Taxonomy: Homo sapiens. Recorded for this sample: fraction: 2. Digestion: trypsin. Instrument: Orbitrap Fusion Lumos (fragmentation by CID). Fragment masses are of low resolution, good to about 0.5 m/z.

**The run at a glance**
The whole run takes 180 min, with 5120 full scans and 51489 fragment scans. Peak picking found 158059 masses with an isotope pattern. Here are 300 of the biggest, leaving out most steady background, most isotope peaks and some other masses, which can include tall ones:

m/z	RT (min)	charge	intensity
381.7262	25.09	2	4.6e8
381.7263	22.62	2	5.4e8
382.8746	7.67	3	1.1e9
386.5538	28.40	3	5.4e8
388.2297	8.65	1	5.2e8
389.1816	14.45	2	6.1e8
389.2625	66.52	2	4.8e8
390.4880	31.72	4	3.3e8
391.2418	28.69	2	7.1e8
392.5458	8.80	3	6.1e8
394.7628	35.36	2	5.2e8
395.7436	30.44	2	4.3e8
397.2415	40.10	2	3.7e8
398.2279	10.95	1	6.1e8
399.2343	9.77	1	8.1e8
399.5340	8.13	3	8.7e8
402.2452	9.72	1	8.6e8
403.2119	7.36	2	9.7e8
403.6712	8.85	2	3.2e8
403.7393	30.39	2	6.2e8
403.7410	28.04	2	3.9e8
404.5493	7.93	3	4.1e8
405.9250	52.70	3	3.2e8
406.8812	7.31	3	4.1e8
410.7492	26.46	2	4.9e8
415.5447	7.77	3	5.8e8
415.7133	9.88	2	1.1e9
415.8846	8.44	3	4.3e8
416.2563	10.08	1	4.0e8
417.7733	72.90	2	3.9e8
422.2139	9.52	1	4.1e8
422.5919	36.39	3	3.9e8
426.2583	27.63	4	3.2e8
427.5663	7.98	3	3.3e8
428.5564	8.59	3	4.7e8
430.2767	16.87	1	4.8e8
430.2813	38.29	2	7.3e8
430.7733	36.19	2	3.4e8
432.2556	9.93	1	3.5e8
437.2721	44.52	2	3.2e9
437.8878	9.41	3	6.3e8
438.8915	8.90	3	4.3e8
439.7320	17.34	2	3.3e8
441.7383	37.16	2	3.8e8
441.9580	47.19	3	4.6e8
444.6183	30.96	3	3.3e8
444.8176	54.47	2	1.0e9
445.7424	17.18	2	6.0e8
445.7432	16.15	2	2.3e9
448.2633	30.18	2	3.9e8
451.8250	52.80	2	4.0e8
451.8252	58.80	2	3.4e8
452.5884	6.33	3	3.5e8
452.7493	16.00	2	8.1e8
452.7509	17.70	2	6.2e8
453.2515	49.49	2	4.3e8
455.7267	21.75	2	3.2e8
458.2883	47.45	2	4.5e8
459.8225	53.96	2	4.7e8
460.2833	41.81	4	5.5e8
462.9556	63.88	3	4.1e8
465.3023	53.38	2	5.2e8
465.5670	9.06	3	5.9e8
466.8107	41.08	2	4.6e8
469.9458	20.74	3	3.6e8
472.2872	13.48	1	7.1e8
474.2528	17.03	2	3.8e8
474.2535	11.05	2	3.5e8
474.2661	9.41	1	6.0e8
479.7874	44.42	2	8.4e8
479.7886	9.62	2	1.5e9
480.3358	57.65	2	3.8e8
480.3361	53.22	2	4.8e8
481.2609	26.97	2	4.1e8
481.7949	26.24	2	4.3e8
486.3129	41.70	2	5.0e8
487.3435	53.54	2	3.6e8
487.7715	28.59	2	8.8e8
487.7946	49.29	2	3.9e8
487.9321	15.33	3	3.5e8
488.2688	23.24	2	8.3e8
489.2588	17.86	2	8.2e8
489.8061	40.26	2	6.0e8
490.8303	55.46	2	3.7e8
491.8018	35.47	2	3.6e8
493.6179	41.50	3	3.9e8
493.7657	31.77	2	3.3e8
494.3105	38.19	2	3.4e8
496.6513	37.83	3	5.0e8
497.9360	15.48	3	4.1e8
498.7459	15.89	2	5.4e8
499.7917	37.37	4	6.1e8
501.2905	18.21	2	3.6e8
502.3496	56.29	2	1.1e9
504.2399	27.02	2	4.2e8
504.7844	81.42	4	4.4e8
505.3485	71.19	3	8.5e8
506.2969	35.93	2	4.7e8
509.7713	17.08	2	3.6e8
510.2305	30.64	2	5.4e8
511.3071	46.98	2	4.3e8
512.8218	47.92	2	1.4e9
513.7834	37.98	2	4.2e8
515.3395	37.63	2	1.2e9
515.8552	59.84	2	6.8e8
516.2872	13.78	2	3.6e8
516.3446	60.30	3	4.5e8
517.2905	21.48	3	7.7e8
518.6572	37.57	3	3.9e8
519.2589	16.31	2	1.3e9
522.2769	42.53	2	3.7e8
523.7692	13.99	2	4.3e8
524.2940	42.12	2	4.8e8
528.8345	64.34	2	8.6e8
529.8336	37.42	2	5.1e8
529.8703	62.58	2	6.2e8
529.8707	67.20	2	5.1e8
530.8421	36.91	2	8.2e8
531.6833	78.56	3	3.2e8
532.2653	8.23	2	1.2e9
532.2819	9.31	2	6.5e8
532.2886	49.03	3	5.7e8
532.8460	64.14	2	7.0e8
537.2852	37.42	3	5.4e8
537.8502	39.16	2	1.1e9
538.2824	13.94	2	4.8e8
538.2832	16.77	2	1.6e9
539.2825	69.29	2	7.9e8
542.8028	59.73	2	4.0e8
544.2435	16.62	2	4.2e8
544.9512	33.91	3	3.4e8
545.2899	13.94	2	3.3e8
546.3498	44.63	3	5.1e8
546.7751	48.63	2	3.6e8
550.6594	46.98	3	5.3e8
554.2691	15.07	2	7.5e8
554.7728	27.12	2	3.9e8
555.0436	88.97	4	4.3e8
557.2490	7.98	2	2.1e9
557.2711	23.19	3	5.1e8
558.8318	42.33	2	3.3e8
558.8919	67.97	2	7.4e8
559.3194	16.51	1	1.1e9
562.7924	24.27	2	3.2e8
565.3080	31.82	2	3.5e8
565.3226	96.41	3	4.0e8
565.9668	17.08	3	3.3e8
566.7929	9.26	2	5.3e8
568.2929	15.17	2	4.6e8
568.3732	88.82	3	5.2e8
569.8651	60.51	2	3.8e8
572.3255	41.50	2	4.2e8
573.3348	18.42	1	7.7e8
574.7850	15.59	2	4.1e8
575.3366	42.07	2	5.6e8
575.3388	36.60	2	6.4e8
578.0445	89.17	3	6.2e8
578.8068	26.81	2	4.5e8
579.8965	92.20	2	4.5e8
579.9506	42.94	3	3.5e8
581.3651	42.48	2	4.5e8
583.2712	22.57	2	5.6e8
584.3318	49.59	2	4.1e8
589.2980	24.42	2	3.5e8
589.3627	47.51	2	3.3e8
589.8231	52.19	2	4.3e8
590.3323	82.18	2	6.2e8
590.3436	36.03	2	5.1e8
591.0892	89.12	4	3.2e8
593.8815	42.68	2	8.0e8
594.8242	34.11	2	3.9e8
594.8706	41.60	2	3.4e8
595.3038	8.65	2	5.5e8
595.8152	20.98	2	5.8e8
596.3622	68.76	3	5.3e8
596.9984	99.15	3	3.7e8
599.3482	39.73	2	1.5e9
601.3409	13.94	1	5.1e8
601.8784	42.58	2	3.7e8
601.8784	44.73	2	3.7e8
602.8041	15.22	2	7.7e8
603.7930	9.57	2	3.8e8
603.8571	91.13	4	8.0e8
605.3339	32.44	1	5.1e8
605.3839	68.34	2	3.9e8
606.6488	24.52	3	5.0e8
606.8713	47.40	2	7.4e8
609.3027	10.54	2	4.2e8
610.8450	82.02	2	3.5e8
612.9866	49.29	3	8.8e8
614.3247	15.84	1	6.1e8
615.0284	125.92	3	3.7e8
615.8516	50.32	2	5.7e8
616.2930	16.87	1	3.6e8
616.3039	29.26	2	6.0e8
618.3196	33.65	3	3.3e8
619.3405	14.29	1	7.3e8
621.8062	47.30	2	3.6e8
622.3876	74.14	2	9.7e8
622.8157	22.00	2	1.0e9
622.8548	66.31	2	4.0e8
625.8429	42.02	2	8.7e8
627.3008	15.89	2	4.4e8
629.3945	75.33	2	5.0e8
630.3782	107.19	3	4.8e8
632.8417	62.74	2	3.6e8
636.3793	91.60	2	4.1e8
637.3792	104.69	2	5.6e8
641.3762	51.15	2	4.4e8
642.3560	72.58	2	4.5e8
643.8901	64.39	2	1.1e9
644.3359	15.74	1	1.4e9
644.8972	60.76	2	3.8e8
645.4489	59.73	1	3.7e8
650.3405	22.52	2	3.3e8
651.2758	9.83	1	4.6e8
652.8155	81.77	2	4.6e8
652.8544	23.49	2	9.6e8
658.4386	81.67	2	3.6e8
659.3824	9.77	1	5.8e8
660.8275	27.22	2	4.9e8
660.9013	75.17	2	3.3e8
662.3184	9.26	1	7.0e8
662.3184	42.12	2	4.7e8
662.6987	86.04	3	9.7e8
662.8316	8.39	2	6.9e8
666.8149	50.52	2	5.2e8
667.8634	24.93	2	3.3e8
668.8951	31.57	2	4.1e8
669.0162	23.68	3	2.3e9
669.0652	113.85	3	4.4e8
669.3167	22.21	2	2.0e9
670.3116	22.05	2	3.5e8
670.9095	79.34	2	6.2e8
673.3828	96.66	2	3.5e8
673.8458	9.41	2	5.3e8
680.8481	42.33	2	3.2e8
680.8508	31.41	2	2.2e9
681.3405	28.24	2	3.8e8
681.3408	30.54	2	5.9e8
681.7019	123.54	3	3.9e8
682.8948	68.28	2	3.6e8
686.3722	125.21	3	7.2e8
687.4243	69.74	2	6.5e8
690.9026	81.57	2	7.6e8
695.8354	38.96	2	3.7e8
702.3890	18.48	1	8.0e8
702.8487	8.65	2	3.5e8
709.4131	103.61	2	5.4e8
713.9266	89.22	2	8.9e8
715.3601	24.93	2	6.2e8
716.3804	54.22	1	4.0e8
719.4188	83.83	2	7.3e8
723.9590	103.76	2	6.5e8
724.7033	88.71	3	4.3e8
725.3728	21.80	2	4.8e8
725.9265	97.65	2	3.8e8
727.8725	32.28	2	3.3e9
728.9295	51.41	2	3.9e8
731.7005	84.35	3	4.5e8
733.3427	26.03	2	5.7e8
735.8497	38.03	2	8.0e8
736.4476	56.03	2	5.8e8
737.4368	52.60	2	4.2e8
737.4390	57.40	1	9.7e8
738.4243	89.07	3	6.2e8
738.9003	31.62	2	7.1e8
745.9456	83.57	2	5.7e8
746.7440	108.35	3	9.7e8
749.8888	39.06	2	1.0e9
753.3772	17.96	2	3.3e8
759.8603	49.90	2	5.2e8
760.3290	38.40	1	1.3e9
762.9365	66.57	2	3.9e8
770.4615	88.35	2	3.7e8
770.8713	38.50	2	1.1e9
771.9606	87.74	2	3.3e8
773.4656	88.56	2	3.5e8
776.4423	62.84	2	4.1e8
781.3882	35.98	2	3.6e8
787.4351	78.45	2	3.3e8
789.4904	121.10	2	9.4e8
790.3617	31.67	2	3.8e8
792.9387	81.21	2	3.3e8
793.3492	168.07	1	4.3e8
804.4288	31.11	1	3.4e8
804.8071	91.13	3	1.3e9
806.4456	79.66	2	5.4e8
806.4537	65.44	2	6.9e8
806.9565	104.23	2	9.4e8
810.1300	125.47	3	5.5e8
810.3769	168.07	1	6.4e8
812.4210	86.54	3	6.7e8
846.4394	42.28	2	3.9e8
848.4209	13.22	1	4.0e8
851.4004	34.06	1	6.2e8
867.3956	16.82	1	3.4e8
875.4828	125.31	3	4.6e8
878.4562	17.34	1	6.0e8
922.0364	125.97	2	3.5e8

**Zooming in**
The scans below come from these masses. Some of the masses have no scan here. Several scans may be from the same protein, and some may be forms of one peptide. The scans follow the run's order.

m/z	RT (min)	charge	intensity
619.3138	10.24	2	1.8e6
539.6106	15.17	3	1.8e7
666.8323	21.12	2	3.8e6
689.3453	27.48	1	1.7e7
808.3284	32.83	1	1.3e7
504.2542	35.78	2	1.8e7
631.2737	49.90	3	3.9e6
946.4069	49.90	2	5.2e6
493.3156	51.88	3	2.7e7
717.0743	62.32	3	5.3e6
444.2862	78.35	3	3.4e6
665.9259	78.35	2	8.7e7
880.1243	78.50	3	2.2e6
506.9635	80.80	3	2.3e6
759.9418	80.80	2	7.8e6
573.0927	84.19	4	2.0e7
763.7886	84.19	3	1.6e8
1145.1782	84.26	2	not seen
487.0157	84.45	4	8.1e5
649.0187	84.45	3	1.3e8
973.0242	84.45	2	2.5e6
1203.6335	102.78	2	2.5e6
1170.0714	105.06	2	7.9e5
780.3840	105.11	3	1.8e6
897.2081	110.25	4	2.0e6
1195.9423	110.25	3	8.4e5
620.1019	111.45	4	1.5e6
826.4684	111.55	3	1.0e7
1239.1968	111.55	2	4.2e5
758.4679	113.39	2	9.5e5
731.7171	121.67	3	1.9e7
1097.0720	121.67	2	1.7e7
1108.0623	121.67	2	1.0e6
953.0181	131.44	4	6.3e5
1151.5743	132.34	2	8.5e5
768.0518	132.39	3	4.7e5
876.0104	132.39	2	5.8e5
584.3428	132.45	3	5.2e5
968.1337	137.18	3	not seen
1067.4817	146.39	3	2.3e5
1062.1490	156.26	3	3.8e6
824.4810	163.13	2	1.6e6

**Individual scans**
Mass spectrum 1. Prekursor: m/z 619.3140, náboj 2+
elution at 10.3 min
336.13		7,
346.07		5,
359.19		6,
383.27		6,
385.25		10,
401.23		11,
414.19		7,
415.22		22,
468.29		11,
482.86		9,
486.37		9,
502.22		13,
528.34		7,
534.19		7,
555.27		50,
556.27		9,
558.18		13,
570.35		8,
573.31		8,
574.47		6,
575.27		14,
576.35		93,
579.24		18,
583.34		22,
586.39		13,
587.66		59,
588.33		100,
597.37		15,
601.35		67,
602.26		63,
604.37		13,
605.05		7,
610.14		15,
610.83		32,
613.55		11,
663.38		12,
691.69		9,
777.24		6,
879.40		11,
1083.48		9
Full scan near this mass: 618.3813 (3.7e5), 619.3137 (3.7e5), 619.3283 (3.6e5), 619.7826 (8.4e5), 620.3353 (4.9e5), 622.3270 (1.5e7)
Annotation:
576.35 → y5
663.38 → y6 +S
879.40 → y8 +SE
359.19 → b1 +[+229.1629]-E
575.27 → b3 +SE
610.14 → prec-18^2+
Proposed peptide: [+229.1629]-ESESTNSVR
Match probability: 90%

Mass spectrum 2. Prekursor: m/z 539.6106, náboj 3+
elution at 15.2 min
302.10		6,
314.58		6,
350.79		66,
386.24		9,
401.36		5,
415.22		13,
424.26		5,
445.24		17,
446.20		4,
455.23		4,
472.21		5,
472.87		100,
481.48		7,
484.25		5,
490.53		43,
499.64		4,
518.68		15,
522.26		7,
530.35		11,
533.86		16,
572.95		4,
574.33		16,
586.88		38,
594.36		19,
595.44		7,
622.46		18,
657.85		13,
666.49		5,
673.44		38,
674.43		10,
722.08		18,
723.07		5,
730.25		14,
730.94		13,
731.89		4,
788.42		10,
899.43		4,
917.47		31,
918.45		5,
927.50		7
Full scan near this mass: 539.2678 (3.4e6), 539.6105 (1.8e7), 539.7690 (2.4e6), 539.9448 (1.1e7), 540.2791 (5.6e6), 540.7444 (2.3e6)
Annotation:
445.24 → y4
574.33 → y5 +E
673.44 → y6 +V
788.42 → y7 +D
917.47 → y8 +E
350.79 → b4^2+
415.22 → b5^2+ +E
472.87 → b6^2+ +D
522.26 → b7^2+ +V
586.88 → b8^2+ +E
622.46 → b9^2+ +A
657.85 → b10^2+ +A
722.08 → b11^2+ +Q
899.43 → y8-18
927.50 → b6-17
533.86 → prec-18^3+
446.20 → y4 isotope
674.43 → y6 isotope
918.45 → y8 isotope
Proposed peptide: [+229.1629]-QRADEDVEAAQR
Match probability: 99%

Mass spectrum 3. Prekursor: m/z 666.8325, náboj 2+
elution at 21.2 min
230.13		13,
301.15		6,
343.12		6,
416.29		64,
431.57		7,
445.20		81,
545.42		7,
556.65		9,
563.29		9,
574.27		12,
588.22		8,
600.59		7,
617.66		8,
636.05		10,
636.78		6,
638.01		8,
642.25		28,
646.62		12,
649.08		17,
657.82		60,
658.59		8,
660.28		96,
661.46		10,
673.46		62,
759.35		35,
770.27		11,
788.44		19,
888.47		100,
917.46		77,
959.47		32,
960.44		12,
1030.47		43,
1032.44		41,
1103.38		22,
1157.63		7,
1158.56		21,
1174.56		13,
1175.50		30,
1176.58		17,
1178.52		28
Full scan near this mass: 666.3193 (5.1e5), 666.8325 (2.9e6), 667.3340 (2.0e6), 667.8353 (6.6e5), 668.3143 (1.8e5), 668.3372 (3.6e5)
Relative to scan 2, the neutral mass is about 284.16 Da lighter. The peaks in common include scan 2's y4, y5, y6, y7 and y8.
Annotation:
445.20 → y4
574.27 → y5 +E
673.46 → y6 +V
788.44 → y7 +D
917.46 → y8 +E
1032.44 → y9 +D
301.15 → b1 +[+229.1629]-A
416.29 → b2 +D
545.42 → b3 +E
660.28 → b4 +D
759.35 → b5 +V
888.47 → b6 +E
959.47 → b7 +A
1030.47 → b8 +A
1158.56 → b9 +Q
642.25 → b4-18
657.82 → prec-18^2+
661.46 → b4 isotope
960.44 → b7 isotope
Proposed peptide: [+229.1629]-ADEDVEAAQR
Match probability: 99%

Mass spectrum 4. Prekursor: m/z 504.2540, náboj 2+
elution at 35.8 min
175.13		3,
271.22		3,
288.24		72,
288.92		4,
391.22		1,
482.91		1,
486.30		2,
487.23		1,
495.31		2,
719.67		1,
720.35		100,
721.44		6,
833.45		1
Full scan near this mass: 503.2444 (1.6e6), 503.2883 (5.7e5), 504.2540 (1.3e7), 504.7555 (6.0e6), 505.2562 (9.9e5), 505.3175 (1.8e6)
Annotation:
175.13 → y1 +R
288.24 → y2 +L
720.35 → b6
833.45 → b7 +L
495.31 → prec-18^2+
721.44 → b6 isotope
Proposed peptide: [+42.0106]-M[+15.9949]VVMNSLR
Match probability: 75%
Alternative assignments: [+42.0106]-MVVM[+15.9949]NSLR 10%

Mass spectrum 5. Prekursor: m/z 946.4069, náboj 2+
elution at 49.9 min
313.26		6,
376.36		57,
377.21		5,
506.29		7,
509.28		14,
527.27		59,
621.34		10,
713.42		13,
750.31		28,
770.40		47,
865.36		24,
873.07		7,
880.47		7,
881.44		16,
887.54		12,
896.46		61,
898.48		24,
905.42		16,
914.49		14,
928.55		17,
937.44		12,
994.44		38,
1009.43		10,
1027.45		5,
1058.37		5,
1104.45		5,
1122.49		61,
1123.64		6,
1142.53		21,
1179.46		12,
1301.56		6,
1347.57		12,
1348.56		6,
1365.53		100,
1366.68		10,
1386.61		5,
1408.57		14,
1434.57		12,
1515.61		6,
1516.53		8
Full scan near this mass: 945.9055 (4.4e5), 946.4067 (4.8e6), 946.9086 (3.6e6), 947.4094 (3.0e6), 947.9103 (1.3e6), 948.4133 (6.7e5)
Annotation:
376.36 → y1 +K[+229.1629]
527.27 → y2 +C[+47.9847]
713.42 → y3 +W
770.40 → y4 +G
898.48 → y5 +Q
1027.45 → y6 +E
1142.53 → y7 +D
1386.61 → y9 +DE
1515.61 → y10 +E
377.21 → b1 +[+229.1629]-M[+15.9949]
506.29 → b2 +E
621.34 → b3 +D
750.31 → b4 +E
865.36 → b5 +D
994.44 → b6 +E
1122.49 → b7 +Q
1179.46 → b8 +G
1365.53 → b9 +W
1516.53 → b10 +C[+47.9847]
509.28 → y2-18
880.47 → y5-18
881.44 → y5-17
1009.43 → y6-18
1104.45 → b7-18
1347.57 → b9-18
937.44 → prec-18^2+
1123.64 → b7 isotope
1366.68 → b9 isotope
Proposed peptide: [+229.1629]-M[+15.9949]EDEDEQGWC[+47.9847]K[+229.1629]
Match probability: 90%

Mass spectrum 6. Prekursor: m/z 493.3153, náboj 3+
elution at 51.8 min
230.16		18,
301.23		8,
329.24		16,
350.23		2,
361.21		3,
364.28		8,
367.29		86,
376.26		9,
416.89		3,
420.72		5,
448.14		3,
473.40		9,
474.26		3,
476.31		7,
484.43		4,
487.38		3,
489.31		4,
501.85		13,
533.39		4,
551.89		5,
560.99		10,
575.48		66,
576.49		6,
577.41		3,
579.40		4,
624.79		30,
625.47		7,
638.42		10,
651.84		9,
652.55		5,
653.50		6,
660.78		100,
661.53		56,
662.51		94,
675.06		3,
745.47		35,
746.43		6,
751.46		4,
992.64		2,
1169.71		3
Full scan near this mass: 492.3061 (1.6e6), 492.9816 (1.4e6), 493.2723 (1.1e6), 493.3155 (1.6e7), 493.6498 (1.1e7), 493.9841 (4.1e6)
Annotation:
376.26 → y1 +K[+229.1629]
367.29 → y2^2+ +K[+229.1629]
473.40 → y4^2+ +PD
501.85 → y5^2+ +G
575.48 → y6^2+ +F
329.24 → b1 +[+229.1629]-V
476.31 → b2 +F
533.39 → b3 +G
745.47 → b5 +PD
551.89 → b6^2+ +K[+229.1629]
364.28 → b5-18^2+
301.23 → a1
487.38 → prec-18^3+
746.43 → b5 isotope
Proposed peptide: [+229.1629]-VFGPDK[+229.1629]K[+229.1629]
Match probability: 99%

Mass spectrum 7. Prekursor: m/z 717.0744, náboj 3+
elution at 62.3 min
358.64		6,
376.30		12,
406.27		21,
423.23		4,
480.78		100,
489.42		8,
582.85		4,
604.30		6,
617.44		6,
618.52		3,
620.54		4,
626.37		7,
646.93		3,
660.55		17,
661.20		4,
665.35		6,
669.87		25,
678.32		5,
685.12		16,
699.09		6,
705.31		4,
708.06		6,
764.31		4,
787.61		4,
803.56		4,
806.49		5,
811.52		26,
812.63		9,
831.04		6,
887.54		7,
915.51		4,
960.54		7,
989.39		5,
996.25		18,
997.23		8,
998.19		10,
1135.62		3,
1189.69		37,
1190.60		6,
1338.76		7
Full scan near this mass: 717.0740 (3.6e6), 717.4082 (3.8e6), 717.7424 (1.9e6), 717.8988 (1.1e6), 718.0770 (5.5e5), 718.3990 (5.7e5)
Annotation:
376.30 → y1 +K[+229.1629]
489.42 → y2 +I
617.44 → y3 +Q
811.52 → y5 +PP
406.27 → y5^2+
1189.69 → y9
423.23 → b3^2+ +[+229.1629]-EK[+229.1629]E
960.54 → b4 +N[+0.9840]
480.78 → b4^2+
582.85 → b6^2+ +GF
626.37 → b7^2+ +S
1338.76 → b8 +S
669.87 → b8^2+
831.04 → b11^2+ +PPQ
618.52 → y3 isotope
812.63 → y5 isotope
1190.60 → y9 isotope
Proposed peptide: [+229.1629]-EK[+229.1629]EN[+0.9840]GFSSPPQIK[+229.1629]
Match probability: 98%

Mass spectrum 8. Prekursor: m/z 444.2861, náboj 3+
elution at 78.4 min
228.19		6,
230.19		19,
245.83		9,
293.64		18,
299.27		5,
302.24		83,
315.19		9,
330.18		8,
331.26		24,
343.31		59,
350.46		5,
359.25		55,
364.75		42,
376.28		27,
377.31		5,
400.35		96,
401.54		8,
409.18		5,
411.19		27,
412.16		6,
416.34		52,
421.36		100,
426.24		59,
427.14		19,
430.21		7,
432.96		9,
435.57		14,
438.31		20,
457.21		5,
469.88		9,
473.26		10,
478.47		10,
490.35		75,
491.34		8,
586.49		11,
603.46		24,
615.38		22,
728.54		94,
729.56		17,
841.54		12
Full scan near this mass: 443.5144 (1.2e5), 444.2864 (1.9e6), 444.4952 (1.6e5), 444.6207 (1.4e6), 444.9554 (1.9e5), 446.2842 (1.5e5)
Annotation:
376.28 → y1 +K[+229.1629]
490.35 → y2 +N
245.83 → y2^2+
603.46 → y3 +L
302.24 → y3^2+
343.31 → b1 +[+229.1629]-L
457.21 → b2 +N
615.38 → b4 +TG
728.54 → b5 +I
364.75 → b5^2+
841.54 → b6 +L
421.36 → b6^2+
478.47 → b7^2+ +N
473.26 → y2-17
586.49 → y3-17
299.27 → b4-18^2+
359.25 → y4^2+ or y1-17
377.31 → y1 isotope
491.34 → y2 isotope
729.56 → b5 isotope
Proposed peptide: [+229.1629]-LNTGILNK[+229.1629]
Match probability: 99%

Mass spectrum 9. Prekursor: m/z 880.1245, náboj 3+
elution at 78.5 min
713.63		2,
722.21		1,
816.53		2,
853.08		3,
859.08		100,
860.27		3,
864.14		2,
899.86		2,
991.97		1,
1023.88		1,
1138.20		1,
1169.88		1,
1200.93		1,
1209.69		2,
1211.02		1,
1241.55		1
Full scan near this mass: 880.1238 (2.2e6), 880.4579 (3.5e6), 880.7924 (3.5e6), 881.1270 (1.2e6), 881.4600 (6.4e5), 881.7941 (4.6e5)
Annotation: none made
Proposed peptide: [+229.1629]-AYETM[+15.9949]AGAGVPFSANGRPLASGIR
Match probability: 90%

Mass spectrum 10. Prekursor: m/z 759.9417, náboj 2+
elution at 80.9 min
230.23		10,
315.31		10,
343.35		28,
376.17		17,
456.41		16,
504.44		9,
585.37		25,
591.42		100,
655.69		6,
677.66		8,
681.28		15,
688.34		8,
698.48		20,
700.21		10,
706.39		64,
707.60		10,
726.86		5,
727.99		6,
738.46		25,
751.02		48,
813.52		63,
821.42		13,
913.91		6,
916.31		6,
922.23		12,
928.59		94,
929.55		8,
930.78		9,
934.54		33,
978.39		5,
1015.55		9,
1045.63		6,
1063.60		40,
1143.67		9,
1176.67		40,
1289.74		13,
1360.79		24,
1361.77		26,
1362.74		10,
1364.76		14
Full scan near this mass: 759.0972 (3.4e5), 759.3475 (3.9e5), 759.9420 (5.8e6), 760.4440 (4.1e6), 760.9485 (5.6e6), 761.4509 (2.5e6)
Annotation:
376.17 → y1 +K[+229.1629]
504.44 → y2 +Q
591.42 → y3 +S
706.39 → y4 +D
821.42 → y5 +D
934.54 → y6 +L
1063.60 → y7 +E
1176.67 → y8 +I
343.35 → b1 +[+229.1629]-L
456.41 → b2 +I
585.37 → b3 +E
698.48 → b4 +L
813.52 → b5 +D
928.59 → b6 +D
1015.55 → b7 +S
1143.67 → b8 +Q
688.34 → y4-18
1045.63 → y7-18
315.31 → a1
751.02 → prec-18^2+
929.55 → b6 isotope
Proposed peptide: [+229.1629]-LIELDDSQK[+229.1629]
Match probability: 99%

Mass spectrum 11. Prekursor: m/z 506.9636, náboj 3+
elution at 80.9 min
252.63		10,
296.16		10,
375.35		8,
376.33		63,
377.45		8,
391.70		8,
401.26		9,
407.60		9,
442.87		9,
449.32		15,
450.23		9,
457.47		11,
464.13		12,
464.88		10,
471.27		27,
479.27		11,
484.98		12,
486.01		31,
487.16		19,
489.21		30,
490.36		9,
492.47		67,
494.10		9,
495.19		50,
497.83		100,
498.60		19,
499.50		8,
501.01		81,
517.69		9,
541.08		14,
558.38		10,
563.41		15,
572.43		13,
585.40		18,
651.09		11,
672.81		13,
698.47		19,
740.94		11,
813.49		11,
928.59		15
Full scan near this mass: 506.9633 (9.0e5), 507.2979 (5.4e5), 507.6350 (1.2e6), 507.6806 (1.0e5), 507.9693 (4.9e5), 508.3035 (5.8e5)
The same neutral mass as scan 10, in a different charge state and at about the same time. Shared peaks include that scan's b3, b4, b5, b6 and y1.
Annotation:
376.33 → y1 +K[+229.1629]
296.16 → y3^2+ +SQ
585.40 → b3 +[+229.1629]-LIE
698.47 → b4 +L
813.49 → b5 +D
407.60 → b5^2+
928.59 → b6 +D
464.88 → b6^2+
572.43 → b8^2+ +SQ
563.41 → b8-18^2+
501.01 → prec-18^3+
377.45 → y1 isotope
Proposed peptide: [+229.1629]-LIELDDSQK[+229.1629]
Match probability: 99%

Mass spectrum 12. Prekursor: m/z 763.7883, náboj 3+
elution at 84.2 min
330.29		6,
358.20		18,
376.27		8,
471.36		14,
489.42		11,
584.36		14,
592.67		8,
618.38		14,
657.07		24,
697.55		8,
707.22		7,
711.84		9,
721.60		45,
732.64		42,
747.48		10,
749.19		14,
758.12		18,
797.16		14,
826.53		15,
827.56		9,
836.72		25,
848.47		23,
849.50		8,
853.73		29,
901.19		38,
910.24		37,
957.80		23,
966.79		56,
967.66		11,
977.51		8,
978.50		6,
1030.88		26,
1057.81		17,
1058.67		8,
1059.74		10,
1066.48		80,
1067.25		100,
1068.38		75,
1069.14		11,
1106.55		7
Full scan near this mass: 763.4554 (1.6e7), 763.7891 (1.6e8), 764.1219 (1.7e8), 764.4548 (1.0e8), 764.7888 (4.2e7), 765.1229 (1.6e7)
Annotation:
376.27 → y1 +K[+229.1629]
618.38 → y3 +EL
747.48 → y4 +E
848.47 → y5 +T
977.51 → y6 +E
1106.55 → y7 +E
732.64 → y8^2+ +K[+229.1629]
797.16 → y9^2+ +E
853.73 → y10^2+ +L
910.24 → y11^2+ +I
966.79 → y12^2+ +I
358.20 → b1 +[+229.1629]-Q
584.36 → b3 +II
697.55 → b4 +L
826.53 → b5 +E
592.67 → b6^2+ +K[+229.1629]
657.07 → b7^2+ +E
721.60 → b8^2+ +E
836.72 → b10^2+ +TE
901.19 → b11^2+ +E
330.29 → a1
471.36 → b2 or y2-18
489.42 → y2 or y6^2+
957.80 → b12^2+ or y12-18^2+
758.12 → prec-18^3+
827.56 → b5 isotope
849.50 → y5 isotope
978.50 → y6 isotope
Proposed peptide: [+229.1629]-QIILEK[+229.1629]EETEELK[+229.1629]
Match probability: 99%

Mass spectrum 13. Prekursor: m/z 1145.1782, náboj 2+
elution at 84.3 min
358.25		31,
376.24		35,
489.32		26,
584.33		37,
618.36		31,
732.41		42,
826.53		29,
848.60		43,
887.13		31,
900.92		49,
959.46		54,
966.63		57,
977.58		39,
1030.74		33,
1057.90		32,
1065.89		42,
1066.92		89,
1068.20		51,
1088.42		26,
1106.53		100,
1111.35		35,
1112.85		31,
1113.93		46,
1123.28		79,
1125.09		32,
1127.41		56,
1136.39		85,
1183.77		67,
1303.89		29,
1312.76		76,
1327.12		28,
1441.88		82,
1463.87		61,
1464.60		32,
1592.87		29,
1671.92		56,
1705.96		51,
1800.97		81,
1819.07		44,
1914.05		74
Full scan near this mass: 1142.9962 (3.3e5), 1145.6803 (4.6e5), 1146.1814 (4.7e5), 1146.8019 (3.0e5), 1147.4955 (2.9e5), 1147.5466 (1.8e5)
Same neutral mass as scan 12, at another charge and at about the same time. The peaks in common include scan 12's b5, y1, y3, y5, y6, y7, y8^2+ and y12^2+.
Annotation:
376.24 → y1 +K[+229.1629]
489.32 → y2 +L
618.36 → y3 +E
848.60 → y5 +TE
977.58 → y6 +E
1106.53 → y7 +E
1463.87 → y8 +K[+229.1629]
732.41 → y8^2+
1592.87 → y9 +E
1705.96 → y10 +L
1819.07 → y11 +I
966.63 → y12^2+ +I
358.25 → b1 +[+229.1629]-Q
584.33 → b3 +II
826.53 → b5 +LE
1183.77 → b6 +K[+229.1629]
1312.76 → b7 +E
1441.88 → b8 +E
1671.92 → b10 +TE
1800.97 → b11 +E
1914.05 → b12 +L
1088.42 → y7-18
1136.39 → prec-18^2+
Proposed peptide: [+229.1629]-QIILEK[+229.1629]EETEELK[+229.1629]
Match probability: 99%

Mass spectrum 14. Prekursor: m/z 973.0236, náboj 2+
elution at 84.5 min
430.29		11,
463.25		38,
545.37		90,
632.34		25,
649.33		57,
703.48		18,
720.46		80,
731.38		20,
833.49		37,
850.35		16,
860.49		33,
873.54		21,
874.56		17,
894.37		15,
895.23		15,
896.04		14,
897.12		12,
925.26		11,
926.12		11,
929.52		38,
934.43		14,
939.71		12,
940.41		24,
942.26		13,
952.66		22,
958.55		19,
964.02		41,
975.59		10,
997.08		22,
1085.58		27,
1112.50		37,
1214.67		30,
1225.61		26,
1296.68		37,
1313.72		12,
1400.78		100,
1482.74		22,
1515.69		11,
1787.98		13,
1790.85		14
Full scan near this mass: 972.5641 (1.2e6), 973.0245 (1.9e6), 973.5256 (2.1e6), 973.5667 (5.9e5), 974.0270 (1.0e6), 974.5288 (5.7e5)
Annotation:
463.25 → y2 +SK[+229.1629]
649.33 → y3 +W
720.46 → y4 +A
833.49 → y5 +L
1085.58 → y7 +DH
1214.67 → y8 +E
1313.72 → y9 +V
1400.78 → y10 +S
1515.69 → y11 +D
430.29 → b2 +[+229.1629]-SI
545.37 → b3 +D
632.34 → b4 +S
731.38 → b5 +V
860.49 → b6 +E
975.59 → b7 +D
1112.50 → b8 +H
1225.61 → b9 +L
1296.68 → b10 +A
1482.74 → b11 +W
703.48 → a5 or y4-17
964.02 → prec-18^2+
Proposed peptide: [+229.1629]-SIDSVEDHLAWSK[+229.1629]
Match probability: 99%

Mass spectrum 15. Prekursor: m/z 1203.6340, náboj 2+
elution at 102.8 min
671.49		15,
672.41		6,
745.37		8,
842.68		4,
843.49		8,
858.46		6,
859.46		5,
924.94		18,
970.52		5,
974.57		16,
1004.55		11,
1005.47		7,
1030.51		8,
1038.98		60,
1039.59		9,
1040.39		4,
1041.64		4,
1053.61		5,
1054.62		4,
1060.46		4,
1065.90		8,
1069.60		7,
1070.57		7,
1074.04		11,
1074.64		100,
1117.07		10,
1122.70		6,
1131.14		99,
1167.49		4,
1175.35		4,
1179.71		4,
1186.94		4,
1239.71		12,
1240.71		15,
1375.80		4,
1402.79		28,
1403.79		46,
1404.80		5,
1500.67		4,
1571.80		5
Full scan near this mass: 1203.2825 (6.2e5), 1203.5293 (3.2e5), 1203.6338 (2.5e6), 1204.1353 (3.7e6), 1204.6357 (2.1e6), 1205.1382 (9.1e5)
Annotation:
1004.55 → y9
1167.49 → y10 +Y
671.49 → b4
970.52 → b7 +NGQ
1069.60 → b8 +V
1239.71 → b10 +GL
1402.79 → b11 +Y
1038.98 → b17^2+
1074.04 → b18^2+ +A
1041.64 → a8
672.41 → b4 isotope
1005.47 → y9 isotope
Proposed peptide: [+229.1629]-GRLDNGQVGLYPANYVEAIQ
Match probability: 99%

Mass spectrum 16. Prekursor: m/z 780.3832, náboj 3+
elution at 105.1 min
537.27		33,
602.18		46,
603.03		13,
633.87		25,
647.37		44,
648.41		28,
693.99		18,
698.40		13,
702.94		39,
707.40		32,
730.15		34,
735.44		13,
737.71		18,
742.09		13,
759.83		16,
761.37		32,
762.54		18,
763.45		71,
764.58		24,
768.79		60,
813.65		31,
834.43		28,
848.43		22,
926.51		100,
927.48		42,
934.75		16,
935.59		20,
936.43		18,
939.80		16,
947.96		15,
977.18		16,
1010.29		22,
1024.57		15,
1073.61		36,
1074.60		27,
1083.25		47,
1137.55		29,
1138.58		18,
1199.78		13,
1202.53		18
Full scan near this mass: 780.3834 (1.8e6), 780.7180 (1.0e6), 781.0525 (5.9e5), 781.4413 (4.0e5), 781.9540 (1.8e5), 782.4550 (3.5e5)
Annotation:
647.37 → y5
761.37 → y6 +N
848.43 → y7 +S
935.59 → y8 +S
1137.55 → y10 +N[+0.9840]S
633.87 → y11^2+ +E
707.40 → y12^2+ +F
763.45 → b5
926.51 → b6 +Y
1073.61 → b7 +F
1202.53 → b8 +E
702.94 → b10^2+ +N[+0.9840]S
977.18 → b15^2+
1083.25 → b17^2+ +LV
698.40 → y12-18^2+
693.99 → b10-18^2+
1024.57 → b16-18^2+
735.44 → a5
762.54 → y6 isotope
764.58 → b5 isotope
927.48 → b6 isotope
1074.60 → b7 isotope
1138.58 → y10 isotope
Proposed peptide: [+229.1629]-VGDYVYFEN[+0.9840]SSSNPYLVR
Match probability: 85%
Alternative assignments: [+229.1629]-VGDYVYFENSSSN[+0.9840]PYLVR 5%

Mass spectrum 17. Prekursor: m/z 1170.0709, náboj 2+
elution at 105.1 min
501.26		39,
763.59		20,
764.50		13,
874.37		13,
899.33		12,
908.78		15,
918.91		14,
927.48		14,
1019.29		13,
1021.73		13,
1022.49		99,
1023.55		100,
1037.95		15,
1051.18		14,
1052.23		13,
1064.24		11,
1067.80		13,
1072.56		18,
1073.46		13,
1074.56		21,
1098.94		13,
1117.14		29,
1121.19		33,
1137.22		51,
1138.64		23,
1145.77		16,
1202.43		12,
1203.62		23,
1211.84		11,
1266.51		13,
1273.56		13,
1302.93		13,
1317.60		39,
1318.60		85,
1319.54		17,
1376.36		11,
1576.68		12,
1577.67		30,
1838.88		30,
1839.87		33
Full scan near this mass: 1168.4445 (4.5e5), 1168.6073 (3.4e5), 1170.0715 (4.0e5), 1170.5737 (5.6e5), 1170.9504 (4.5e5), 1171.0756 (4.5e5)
Annotation:
1022.49 → y9
1266.51 → y11 +EN[+0.9840]
1576.68 → y13 +YF
1838.88 → y15 +YV
501.26 → b3 +[+229.1629]-VGD
763.59 → b5 +YV
1202.43 → b8 +YFE
1317.60 → b9 +N[+0.9840]
764.50 → b5 isotope
1839.87 → y15 isotope
Proposed peptide: [+229.1629]-VGDYVYFEN[+0.9840]SSSNPYLVR
Match probability: 85%

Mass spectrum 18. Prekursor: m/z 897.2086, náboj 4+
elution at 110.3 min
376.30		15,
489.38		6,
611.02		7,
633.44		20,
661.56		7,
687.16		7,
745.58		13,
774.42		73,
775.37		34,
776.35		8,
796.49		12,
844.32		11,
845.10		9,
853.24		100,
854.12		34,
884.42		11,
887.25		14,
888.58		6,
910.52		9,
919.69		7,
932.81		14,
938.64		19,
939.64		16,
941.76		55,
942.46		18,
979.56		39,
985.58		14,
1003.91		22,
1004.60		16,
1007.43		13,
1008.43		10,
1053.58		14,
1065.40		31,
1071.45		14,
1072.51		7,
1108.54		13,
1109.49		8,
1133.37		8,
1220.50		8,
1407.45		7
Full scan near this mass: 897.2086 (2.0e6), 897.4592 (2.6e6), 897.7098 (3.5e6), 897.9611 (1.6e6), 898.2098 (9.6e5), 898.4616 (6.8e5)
Annotation:
376.30 → y1 +K[+229.1629]
489.38 → y2 +L
633.44 → y4 +GS
796.49 → y5 +Y
910.52 → y6 +N
853.24 → y14^2+
1003.91 → y17^2+ +EAT
1133.37 → y19^2+ +C[+57.0215]V
774.42 → b6
1220.50 → b10
611.02 → b10^2+
661.56 → b11^2+ +T
941.76 → b16^2+
775.37 → b6 isotope
Proposed peptide: [+229.1629]-SAGETVPEGYTC[+57.0215]VEATPSALQANLNYGSLK[+229.1629]
Match probability: 90%

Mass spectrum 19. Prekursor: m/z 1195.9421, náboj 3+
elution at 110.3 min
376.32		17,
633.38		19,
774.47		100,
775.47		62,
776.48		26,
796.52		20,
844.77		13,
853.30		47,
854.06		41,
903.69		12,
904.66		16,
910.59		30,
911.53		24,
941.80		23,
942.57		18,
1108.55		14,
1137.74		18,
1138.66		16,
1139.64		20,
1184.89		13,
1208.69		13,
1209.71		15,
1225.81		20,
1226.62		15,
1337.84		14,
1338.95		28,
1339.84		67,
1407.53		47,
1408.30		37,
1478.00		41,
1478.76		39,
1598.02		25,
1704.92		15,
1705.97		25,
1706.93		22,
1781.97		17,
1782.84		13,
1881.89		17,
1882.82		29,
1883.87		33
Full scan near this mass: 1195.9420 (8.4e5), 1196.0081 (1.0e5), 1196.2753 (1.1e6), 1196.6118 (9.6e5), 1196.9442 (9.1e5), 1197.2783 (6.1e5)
Same neutral mass as scan 18, at another charge and at about the same time. The peaks in common include scan 18's b6, b16^2+, y1, y4, y5, y6 and y14^2+.
Annotation:
376.32 → y1 +K[+229.1629]
633.38 → y4 +GSL
796.52 → y5 +Y
910.59 → y6 +N
1137.74 → y8 +NL
1208.69 → y9 +A
1704.92 → y14
853.30 → y14^2+
903.69 → y15^2+ +T
774.47 → b6
1881.89 → b16
941.80 → b16^2+
1338.95 → b24^2+
775.47 → b6 isotope
1138.66 → y8 isotope
Proposed peptide: [+229.1629]-SAGETVPEGYTC[+57.0215]VEATPSALQANLNYGSLK[+229.1629]
Match probability: 90%

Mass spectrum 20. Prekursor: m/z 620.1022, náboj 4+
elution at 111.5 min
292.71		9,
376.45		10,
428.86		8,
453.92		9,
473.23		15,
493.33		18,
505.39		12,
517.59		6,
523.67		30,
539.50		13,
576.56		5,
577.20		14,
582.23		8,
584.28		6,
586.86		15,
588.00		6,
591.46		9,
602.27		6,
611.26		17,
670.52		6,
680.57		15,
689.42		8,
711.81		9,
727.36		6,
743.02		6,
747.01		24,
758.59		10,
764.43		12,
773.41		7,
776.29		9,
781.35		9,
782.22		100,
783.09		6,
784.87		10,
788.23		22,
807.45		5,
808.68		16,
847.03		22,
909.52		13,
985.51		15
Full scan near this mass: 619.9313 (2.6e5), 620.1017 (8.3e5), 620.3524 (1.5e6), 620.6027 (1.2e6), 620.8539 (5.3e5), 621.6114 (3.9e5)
Annotation:
909.52 → y10
747.01 → y13^2+ +PEK[+229.1629]
670.52 → b4
727.36 → b5 +G
428.86 → b6^2+ +E
985.51 → b7 +E
784.87 → b10^2+ +PEK[+229.1629]
689.42 → y12-18^2+
Proposed peptide: [+229.1629]-IVDLGEEPEK[+229.1629]PAPSLVGTAP
Match probability: 60%

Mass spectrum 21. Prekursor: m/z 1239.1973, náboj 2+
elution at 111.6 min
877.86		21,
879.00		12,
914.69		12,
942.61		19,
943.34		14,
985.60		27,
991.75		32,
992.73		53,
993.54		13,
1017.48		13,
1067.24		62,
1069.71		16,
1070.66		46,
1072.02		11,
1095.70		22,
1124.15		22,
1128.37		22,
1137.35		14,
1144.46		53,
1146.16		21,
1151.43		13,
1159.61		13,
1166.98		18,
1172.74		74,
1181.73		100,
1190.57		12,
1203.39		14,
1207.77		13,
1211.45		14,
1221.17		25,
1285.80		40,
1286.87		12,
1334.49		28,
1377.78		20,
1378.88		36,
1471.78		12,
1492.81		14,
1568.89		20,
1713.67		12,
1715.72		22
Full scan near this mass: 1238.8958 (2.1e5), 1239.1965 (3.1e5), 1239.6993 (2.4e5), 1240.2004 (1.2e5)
Annotation:
1492.81 → y13
985.60 → b7
1211.45 → b9 +PE
1568.89 → b10 +K[+229.1629]
1067.24 → b16^2+
1095.70 → b17^2+ +G
1146.16 → b18^2+ +T
1181.73 → b19^2+ +A
1377.78 → y12-18
Proposed peptide: [+229.1629]-IVDLGEEPEK[+229.1629]PAPSLVGTAP
Match probability: 90%

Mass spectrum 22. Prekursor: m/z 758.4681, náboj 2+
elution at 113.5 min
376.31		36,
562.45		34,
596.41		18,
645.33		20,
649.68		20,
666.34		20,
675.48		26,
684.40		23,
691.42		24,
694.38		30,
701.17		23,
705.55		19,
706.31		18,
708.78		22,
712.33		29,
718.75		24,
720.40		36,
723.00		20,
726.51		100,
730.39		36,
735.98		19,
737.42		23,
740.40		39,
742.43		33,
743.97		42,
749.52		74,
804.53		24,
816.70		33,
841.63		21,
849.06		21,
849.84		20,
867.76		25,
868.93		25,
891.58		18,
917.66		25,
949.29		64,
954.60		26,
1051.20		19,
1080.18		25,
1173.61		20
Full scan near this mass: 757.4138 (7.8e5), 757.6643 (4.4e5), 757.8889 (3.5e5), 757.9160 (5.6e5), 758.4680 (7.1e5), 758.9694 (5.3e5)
Annotation:
376.31 → y1 +K[+229.1629]
562.45 → y2 +W
675.48 → y3 +L
804.53 → y4 +E
917.66 → y5 +L
1173.61 → y7 +QQ
841.63 → b5
954.60 → b6 +L
749.52 → prec-18^2+
Proposed peptide: [+229.1629]-LQQLELWK[+229.1629]
Match probability: 99%

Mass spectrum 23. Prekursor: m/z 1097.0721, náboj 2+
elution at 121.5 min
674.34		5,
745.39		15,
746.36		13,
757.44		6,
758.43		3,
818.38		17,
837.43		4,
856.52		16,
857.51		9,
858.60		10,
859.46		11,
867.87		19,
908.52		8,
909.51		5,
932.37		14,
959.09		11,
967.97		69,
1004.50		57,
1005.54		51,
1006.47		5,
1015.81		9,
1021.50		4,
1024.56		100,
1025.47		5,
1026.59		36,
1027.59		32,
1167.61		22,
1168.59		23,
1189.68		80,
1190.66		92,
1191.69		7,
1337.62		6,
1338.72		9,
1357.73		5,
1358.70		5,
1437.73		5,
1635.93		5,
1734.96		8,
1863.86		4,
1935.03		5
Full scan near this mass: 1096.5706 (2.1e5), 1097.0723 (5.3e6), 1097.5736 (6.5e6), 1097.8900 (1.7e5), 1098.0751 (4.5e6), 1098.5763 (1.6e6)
Against scan 15, the neutral mass is about 213.12 Da lighter. The peaks in common include scan 15's y9 and y10. Shifted by that mass: that scan's b7 to 757.44 (b5 here), b8 to 856.52 (b6 here), b10 to 1026.59 (b8 here), b11 to 1189.68 (b9 here).
Annotation:
1004.50 → y9
1167.61 → y10 +Y
1337.62 → y12 +GL
757.44 → b5
856.52 → b6 +V
1026.59 → b8 +GL
1189.68 → b9 +Y
1357.73 → b11 +PA
818.38 → y7-18
758.43 → b5 isotope
857.51 → b6 isotope
1358.70 → b11 isotope
Proposed peptide: [+229.1629]-LDNGQVGLYPANYVEAIQ
Match probability: 90%

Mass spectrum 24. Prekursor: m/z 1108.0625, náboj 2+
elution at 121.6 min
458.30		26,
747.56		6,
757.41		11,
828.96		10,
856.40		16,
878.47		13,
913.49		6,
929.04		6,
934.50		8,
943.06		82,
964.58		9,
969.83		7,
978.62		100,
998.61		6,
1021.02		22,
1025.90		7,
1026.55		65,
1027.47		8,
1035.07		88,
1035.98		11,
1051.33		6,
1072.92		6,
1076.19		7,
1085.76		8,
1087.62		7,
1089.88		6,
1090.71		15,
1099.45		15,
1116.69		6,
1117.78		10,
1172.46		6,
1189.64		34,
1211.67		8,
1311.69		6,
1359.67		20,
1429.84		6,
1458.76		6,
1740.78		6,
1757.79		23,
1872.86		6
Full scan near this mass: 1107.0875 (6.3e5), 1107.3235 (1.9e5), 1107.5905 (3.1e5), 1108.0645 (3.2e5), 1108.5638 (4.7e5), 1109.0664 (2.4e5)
Annotation:
1359.67 → y12
1458.76 → y13 +V
1757.79 → y16 +NGQ
1872.86 → y17 +D
458.30 → b2 +[+229.1629]-LD
757.41 → b5 +NGQ
856.40 → b6 +V
913.49 → b7 +G
1172.46 → y10-17
1740.78 → y16-17
998.61 → a8
1026.55 → b8 or y9
1189.64 → y10 or b9
Proposed peptide: [+229.1629]-LDNGQVGLYPANYVEAIQ, carrying a sodium ion in place of a proton (+21.982 Da) at an undetermined site
Match probability: 40%

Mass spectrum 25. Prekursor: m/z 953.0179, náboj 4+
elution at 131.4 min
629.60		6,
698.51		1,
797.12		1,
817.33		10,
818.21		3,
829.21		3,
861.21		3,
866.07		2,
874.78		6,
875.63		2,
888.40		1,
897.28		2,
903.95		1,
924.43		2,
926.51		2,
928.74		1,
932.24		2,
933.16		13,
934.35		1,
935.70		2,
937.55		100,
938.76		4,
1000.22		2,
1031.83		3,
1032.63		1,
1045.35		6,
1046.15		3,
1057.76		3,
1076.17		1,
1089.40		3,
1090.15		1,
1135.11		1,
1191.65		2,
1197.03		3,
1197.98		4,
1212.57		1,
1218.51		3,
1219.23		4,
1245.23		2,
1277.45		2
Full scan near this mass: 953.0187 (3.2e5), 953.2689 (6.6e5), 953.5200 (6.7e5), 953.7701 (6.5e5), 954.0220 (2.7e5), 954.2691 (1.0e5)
Annotation:
629.60 → y9^2+
817.33 → y12^2+ +LFD
1045.35 → y16^2+
861.21 → b10^2+
1089.40 → b14^2+
1219.23 → b16^2+ +LF
1218.51 → b8-17
Proposed peptide: [+229.1629]-NLQLFM[+15.9949]ENK[+229.1629]QPEDDLFDRLNTGILNK[+229.1629]
Match probability: 90%

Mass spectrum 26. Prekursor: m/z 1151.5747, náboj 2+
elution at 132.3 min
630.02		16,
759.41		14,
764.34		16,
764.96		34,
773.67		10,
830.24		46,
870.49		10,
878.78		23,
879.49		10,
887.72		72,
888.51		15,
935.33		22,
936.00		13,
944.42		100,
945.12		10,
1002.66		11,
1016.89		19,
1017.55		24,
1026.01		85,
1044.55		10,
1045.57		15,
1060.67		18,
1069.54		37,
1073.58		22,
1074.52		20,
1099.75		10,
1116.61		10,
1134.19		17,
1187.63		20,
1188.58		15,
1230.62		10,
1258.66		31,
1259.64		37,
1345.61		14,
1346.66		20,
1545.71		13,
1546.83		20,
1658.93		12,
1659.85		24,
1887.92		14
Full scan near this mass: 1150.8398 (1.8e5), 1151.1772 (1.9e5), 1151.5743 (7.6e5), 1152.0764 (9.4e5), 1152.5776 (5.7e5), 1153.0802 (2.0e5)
Annotation:
1044.55 → y9
759.41 → b6
887.72 → b7 +Q
1002.66 → b8 +D
1073.58 → b9 +A
1187.63 → b10 +N
1258.66 → b11 +A
1345.61 → b12 +S
1545.71 → b14 +SL
1658.93 → b15 +L
1045.57 → a9
1230.62 → a11
870.49 → y7 or b7-17
1188.58 → b10 isotope
Proposed peptide: [+229.1629]-ATGATQQDANASSLLDIYSF
Match probability: 99%

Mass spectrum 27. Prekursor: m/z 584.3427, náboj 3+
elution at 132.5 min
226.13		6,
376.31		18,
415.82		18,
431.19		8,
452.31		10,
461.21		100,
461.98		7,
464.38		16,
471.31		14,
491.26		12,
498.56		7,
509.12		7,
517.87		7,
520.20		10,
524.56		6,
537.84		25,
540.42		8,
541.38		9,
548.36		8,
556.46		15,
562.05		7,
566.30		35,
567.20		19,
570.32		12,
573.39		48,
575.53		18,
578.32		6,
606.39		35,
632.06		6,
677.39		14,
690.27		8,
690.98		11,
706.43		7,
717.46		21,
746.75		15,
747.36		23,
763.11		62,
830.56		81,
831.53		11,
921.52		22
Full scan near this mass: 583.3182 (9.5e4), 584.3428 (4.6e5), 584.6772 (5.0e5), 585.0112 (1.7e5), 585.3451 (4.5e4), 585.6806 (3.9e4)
Annotation:
376.31 → y1 +K[+229.1629]
491.26 → y2 +D
606.39 → y3 +D
677.39 → y4 +A
921.52 → y6 +PF
461.21 → y6^2+
517.87 → y7^2+ +L
471.31 → b2 +[+229.1629]-QL
570.32 → b3 +V
717.46 → b4 +F
830.56 → b5 +L
415.82 → b5^2+
464.38 → b6^2+ +P
537.84 → b7^2+ +F
573.39 → b8^2+ +A
452.31 → y6-18^2+
632.06 → y9-18^2+
578.32 → prec-18^3+
831.53 → b5 isotope
Proposed peptide: [+229.1629]-QLVFLPFADDK[+229.1629]
Match probability: 99%

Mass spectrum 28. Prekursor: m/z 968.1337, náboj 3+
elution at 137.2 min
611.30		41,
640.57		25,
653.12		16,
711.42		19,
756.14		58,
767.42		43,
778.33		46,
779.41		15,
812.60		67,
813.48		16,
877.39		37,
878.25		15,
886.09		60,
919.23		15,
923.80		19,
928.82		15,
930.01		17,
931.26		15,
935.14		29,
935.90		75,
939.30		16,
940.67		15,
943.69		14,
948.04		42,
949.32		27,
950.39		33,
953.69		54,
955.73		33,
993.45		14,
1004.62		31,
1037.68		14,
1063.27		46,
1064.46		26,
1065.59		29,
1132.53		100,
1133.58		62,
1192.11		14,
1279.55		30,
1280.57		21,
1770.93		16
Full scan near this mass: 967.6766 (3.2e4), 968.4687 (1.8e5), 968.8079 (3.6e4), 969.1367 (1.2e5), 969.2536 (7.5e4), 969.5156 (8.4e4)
Annotation:
611.30 → y5
778.33 → y6 +S[+79.9663]
877.39 → y7 +V
1132.53 → y10 +PSA
1279.55 → y11 +F
640.57 → y11^2+
955.73 → y19^2+
767.42 → b4
993.45 → b6 +PE
756.14 → b13^2+
812.60 → b14^2+ +L
1770.93 → b15 +F
886.09 → b15^2+
1063.27 → b19^2+
711.42 → b12-18^2+
1004.62 → b18-18^2+
935.90 → prec-98^3+
878.25 → y7 isotope
1133.58 → y10 isotope
1280.57 → y11 isotope
Proposed peptide: [+229.1629]-EFNFPEAGSSSGALFPSAVS[+79.9663]PPELR
Match probability: 90%

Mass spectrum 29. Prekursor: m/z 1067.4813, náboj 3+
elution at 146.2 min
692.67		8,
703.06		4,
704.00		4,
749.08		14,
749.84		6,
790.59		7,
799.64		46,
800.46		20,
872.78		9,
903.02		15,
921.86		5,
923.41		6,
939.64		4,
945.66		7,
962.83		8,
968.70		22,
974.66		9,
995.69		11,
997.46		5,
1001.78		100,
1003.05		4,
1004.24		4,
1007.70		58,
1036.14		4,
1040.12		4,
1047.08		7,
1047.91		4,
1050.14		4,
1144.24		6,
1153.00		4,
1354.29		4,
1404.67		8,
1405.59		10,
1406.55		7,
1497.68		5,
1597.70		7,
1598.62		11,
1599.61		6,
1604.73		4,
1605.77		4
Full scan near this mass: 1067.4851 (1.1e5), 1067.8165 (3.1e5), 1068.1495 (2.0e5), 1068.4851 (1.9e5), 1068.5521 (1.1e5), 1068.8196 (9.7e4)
Annotation:
923.41 → b6
749.08 → b11^2+
1597.70 → b12 +T
799.64 → b12^2+
790.59 → b12-18^2+
Proposed peptide: [+229.1629]-AMFESQSEDELTPFDM[+15.9949]SIQC[+57.0215]IQSVY
Match probability: 60%

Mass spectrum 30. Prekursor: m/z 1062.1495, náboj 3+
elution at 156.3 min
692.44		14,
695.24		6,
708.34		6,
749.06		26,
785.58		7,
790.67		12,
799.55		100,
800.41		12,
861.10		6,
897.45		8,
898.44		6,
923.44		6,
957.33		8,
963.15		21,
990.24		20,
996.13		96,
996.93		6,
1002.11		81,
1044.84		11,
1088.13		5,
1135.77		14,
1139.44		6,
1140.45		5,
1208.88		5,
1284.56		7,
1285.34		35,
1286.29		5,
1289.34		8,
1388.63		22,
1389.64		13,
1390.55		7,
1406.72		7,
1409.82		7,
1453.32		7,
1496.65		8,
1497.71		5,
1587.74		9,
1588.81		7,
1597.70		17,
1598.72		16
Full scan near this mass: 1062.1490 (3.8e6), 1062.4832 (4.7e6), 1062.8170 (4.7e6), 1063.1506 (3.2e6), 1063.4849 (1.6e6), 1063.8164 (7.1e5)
Annotation:
897.45 → y7
1587.74 → y13
708.34 → b4
923.44 → b6 +SQ
1139.44 → b8 +SE
692.44 → b10^2+ +DE
1496.65 → b11 +L
749.06 → b11^2+
1597.70 → b12 +T
799.55 → b12^2+
1044.84 → b16^2+
1088.13 → b17^2+ +S
1208.88 → b19^2+ +IQ
790.67 → b12-18^2+
1135.77 → b18-18^2+
898.44 → y7 isotope
1140.45 → b8 isotope
1497.71 → b11 isotope
1588.81 → y13 isotope
1598.72 → b12 isotope
Proposed peptide: [+229.1629]-AMFESQSEDELTPFDMSIQC[+57.0215]IQSVY
Match probability: 90%

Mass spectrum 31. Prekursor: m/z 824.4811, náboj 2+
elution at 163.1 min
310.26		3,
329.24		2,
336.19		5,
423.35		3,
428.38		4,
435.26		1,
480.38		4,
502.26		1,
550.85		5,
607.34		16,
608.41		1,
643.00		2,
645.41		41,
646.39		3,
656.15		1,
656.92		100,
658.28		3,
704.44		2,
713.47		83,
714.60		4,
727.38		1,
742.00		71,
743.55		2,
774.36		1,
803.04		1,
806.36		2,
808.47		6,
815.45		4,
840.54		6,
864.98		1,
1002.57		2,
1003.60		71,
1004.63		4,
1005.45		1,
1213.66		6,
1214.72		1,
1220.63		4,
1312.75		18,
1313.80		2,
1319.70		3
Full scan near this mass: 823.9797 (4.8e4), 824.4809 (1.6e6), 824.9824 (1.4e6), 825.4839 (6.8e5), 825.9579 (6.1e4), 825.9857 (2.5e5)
Annotation:
336.19 → y3 +LGF
435.26 → y4 +V
645.41 → y6 +PL
808.47 → y7 +Y
1220.63 → y11
1319.70 → y12 +V
329.24 → b1 +[+229.1629]-V
428.38 → b2 +V
727.38 → b5 +PSD
840.54 → b6 +L
1003.60 → b7 +Y
1213.66 → b9 +PL
607.34 → b9^2+
1312.75 → b10 +V
815.45 → prec-18^2+
646.39 → y6 isotope
1004.63 → b7 isotope
1214.72 → b9 isotope
1313.80 → b10 isotope
Proposed peptide: [+229.1629]-VVPSDLYPLVLGF
Match probability: 99%

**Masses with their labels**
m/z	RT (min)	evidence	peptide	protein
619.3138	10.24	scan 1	[+229.1629]-ESESTNSVR	TRPM7
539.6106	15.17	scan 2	[+229.1629]-QRADEDVEAAQR	DEF6
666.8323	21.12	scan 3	[+229.1629]-ADEDVEAAQR	DEF6
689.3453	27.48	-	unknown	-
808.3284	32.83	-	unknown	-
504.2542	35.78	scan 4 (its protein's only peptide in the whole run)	[+42.0106]-M[+15.9949]VVMNSLR (site uncertain)	CA5B (rests on one peptide)
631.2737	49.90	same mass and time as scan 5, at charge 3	[+229.1629]-M[+15.9949]EDEDEQGWC[+47.9847]K[+229.1629]	PACSIN2
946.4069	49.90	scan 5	[+229.1629]-M[+15.9949]EDEDEQGWC[+47.9847]K[+229.1629]	PACSIN2
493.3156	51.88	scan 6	[+229.1629]-VFGPDK[+229.1629]K[+229.1629]	PRDX6
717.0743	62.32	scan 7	[+229.1629]-EK[+229.1629]EN[+0.9840]GFSSPPQIK[+229.1629]	TOP1
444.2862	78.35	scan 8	[+229.1629]-LNTGILNK[+229.1629]	TOP1
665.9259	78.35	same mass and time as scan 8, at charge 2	[+229.1629]-LNTGILNK[+229.1629]	TOP1
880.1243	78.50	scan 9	[+229.1629]-AYETM[+15.9949]AGAGVPFSANGRPLASGIR	MTA2
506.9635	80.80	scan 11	[+229.1629]-LIELDDSQK[+229.1629]	DENND4C
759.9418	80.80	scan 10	[+229.1629]-LIELDDSQK[+229.1629]	DENND4C
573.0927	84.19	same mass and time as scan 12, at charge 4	[+229.1629]-QIILEK[+229.1629]EETEELK[+229.1629]	XRCC6
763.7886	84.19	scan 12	[+229.1629]-QIILEK[+229.1629]EETEELK[+229.1629]	XRCC6
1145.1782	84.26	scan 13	[+229.1629]-QIILEK[+229.1629]EETEELK[+229.1629]	XRCC6
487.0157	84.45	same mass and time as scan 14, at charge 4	[+229.1629]-SIDSVEDHLAWSK[+229.1629]	PRDX6
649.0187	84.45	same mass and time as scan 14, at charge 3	[+229.1629]-SIDSVEDHLAWSK[+229.1629]	PRDX6
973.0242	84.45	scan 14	[+229.1629]-SIDSVEDHLAWSK[+229.1629]	PRDX6
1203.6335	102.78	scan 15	[+229.1629]-GRLDNGQVGLYPANYVEAIQ	PACSIN2
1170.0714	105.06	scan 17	[+229.1629]-VGDYVYFEN[+0.9840]SSSNPYLVR	MTA2
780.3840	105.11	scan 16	[+229.1629]-VGDYVYFEN[+0.9840]SSSNPYLVR (site uncertain)	MTA2
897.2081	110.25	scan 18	[+229.1629]-SAGETVPEGYTC[+57.0215]VEATPSALQANLNYGSLK[+229.1629]	DENND4C
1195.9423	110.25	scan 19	[+229.1629]-SAGETVPEGYTC[+57.0215]VEATPSALQANLNYGSLK[+229.1629]	DENND4C
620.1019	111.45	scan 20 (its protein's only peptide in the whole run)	[+229.1629]-IVDLGEEPEK[+229.1629]PAPSLVGTAP (uncertain)	TRIM16L (or a close relative), if the peptide is right (rests on one peptide)
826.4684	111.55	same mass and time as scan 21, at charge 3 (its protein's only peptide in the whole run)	[+229.1629]-IVDLGEEPEK[+229.1629]PAPSLVGTAP	TRIM16L (or a close relative) (rests on one peptide)
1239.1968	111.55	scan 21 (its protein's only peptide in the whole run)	[+229.1629]-IVDLGEEPEK[+229.1629]PAPSLVGTAP	TRIM16L (or a close relative) (rests on one peptide)
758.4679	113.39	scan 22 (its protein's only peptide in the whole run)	[+229.1629]-LQQLELWK[+229.1629]	METTL22 (rests on one peptide)
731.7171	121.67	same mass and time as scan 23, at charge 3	[+229.1629]-LDNGQVGLYPANYVEAIQ	PACSIN2
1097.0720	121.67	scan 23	[+229.1629]-LDNGQVGLYPANYVEAIQ	PACSIN2
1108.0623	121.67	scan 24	[+229.1629]-LDNGQVGLYPANYVEAIQ, carrying a sodium ion in place of a proton (+21.982 Da) at an undetermined site (only a guess)	PACSIN2, if the peptide is right
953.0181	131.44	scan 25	[+229.1629]-NLQLFM[+15.9949]ENK[+229.1629]QPEDDLFDRLNTGILNK[+229.1629]	TOP1
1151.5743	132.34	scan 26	[+229.1629]-ATGATQQDANASSLLDIYSF	NOLC1
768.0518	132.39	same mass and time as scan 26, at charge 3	[+229.1629]-ATGATQQDANASSLLDIYSF	NOLC1
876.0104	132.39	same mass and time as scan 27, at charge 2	[+229.1629]-QLVFLPFADDK[+229.1629]	XRCC6
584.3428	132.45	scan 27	[+229.1629]-QLVFLPFADDK[+229.1629]	XRCC6
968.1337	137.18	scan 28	[+229.1629]-EFNFPEAGSSSGALFPSAVS[+79.9663]PPELR	TRPM7
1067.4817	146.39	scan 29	[+229.1629]-AMFESQSEDELTPFDM[+15.9949]SIQC[+57.0215]IQSVY (uncertain)	XRCC6, if the peptide is right
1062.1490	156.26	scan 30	[+229.1629]-AMFESQSEDELTPFDMSIQC[+57.0215]IQSVY	XRCC6
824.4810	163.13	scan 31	[+229.1629]-VVPSDLYPLVLGF	NOLC1

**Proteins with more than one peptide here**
- Scans 1 and 28: 2 peptides of Transient receptor potential cation channel subfamily M member 7 (TRPM7, Q96QT4). These scans cover residues 1342-1366 and 1854-1862 of its 1865 residues.
- Scans 2 and 3: 2 peptides of Differentially expressed in FDCP 6 homolog (DEF6, Q9H4E7). These scans cover residues 520-531 of its 631 residues.
- Scans 5, 15 and 23: 3 peptides of Protein kinase C and casein kinase substrate in neurons protein 2 (PACSIN2, Q9UNF0). These scans cover residues 456-486 of its 486 residues. Scan 24 may belong here too.
- Scans 6 and 14: 2 peptides of Peroxiredoxin-6 (PRDX6, P30041). These scans cover residues 72-84 and 136-142 of its 224 residues.
- Scans 7, 8 and 25: 3 peptides of DNA topoisomerase 1 (TOP1, P11387). These scans cover residues 105-117 and 550-575 of its 765 residues.
- Scans 9, 16 and 17: 2 peptides of Metastasis-associated protein MTA2 (MTA2, O94776). These scans cover residues 8-25 and 561-584 of its 668 residues.
- Scans 10, 11, 18 and 19: 2 peptides of DENN domain-containing protein 4C (DENND4C, Q5VZ89). These scans cover residues 52-81 and 674-682 of its 1909 residues.
- Scans 12, 13, 27 and 30: 3 peptides of X-ray repair cross-complementing protein 6 (XRCC6, P12956). These scans cover residues 47-71, 326-338 and 433-443 of its 609 residues. Scan 29 may belong here too.
- Scans 26 and 31: 2 peptides of Nucleolar and coiled-body phosphoprotein 1 (NOLC1, Q14978). These scans cover residues 9-21 and 37-56 of its 699 residues.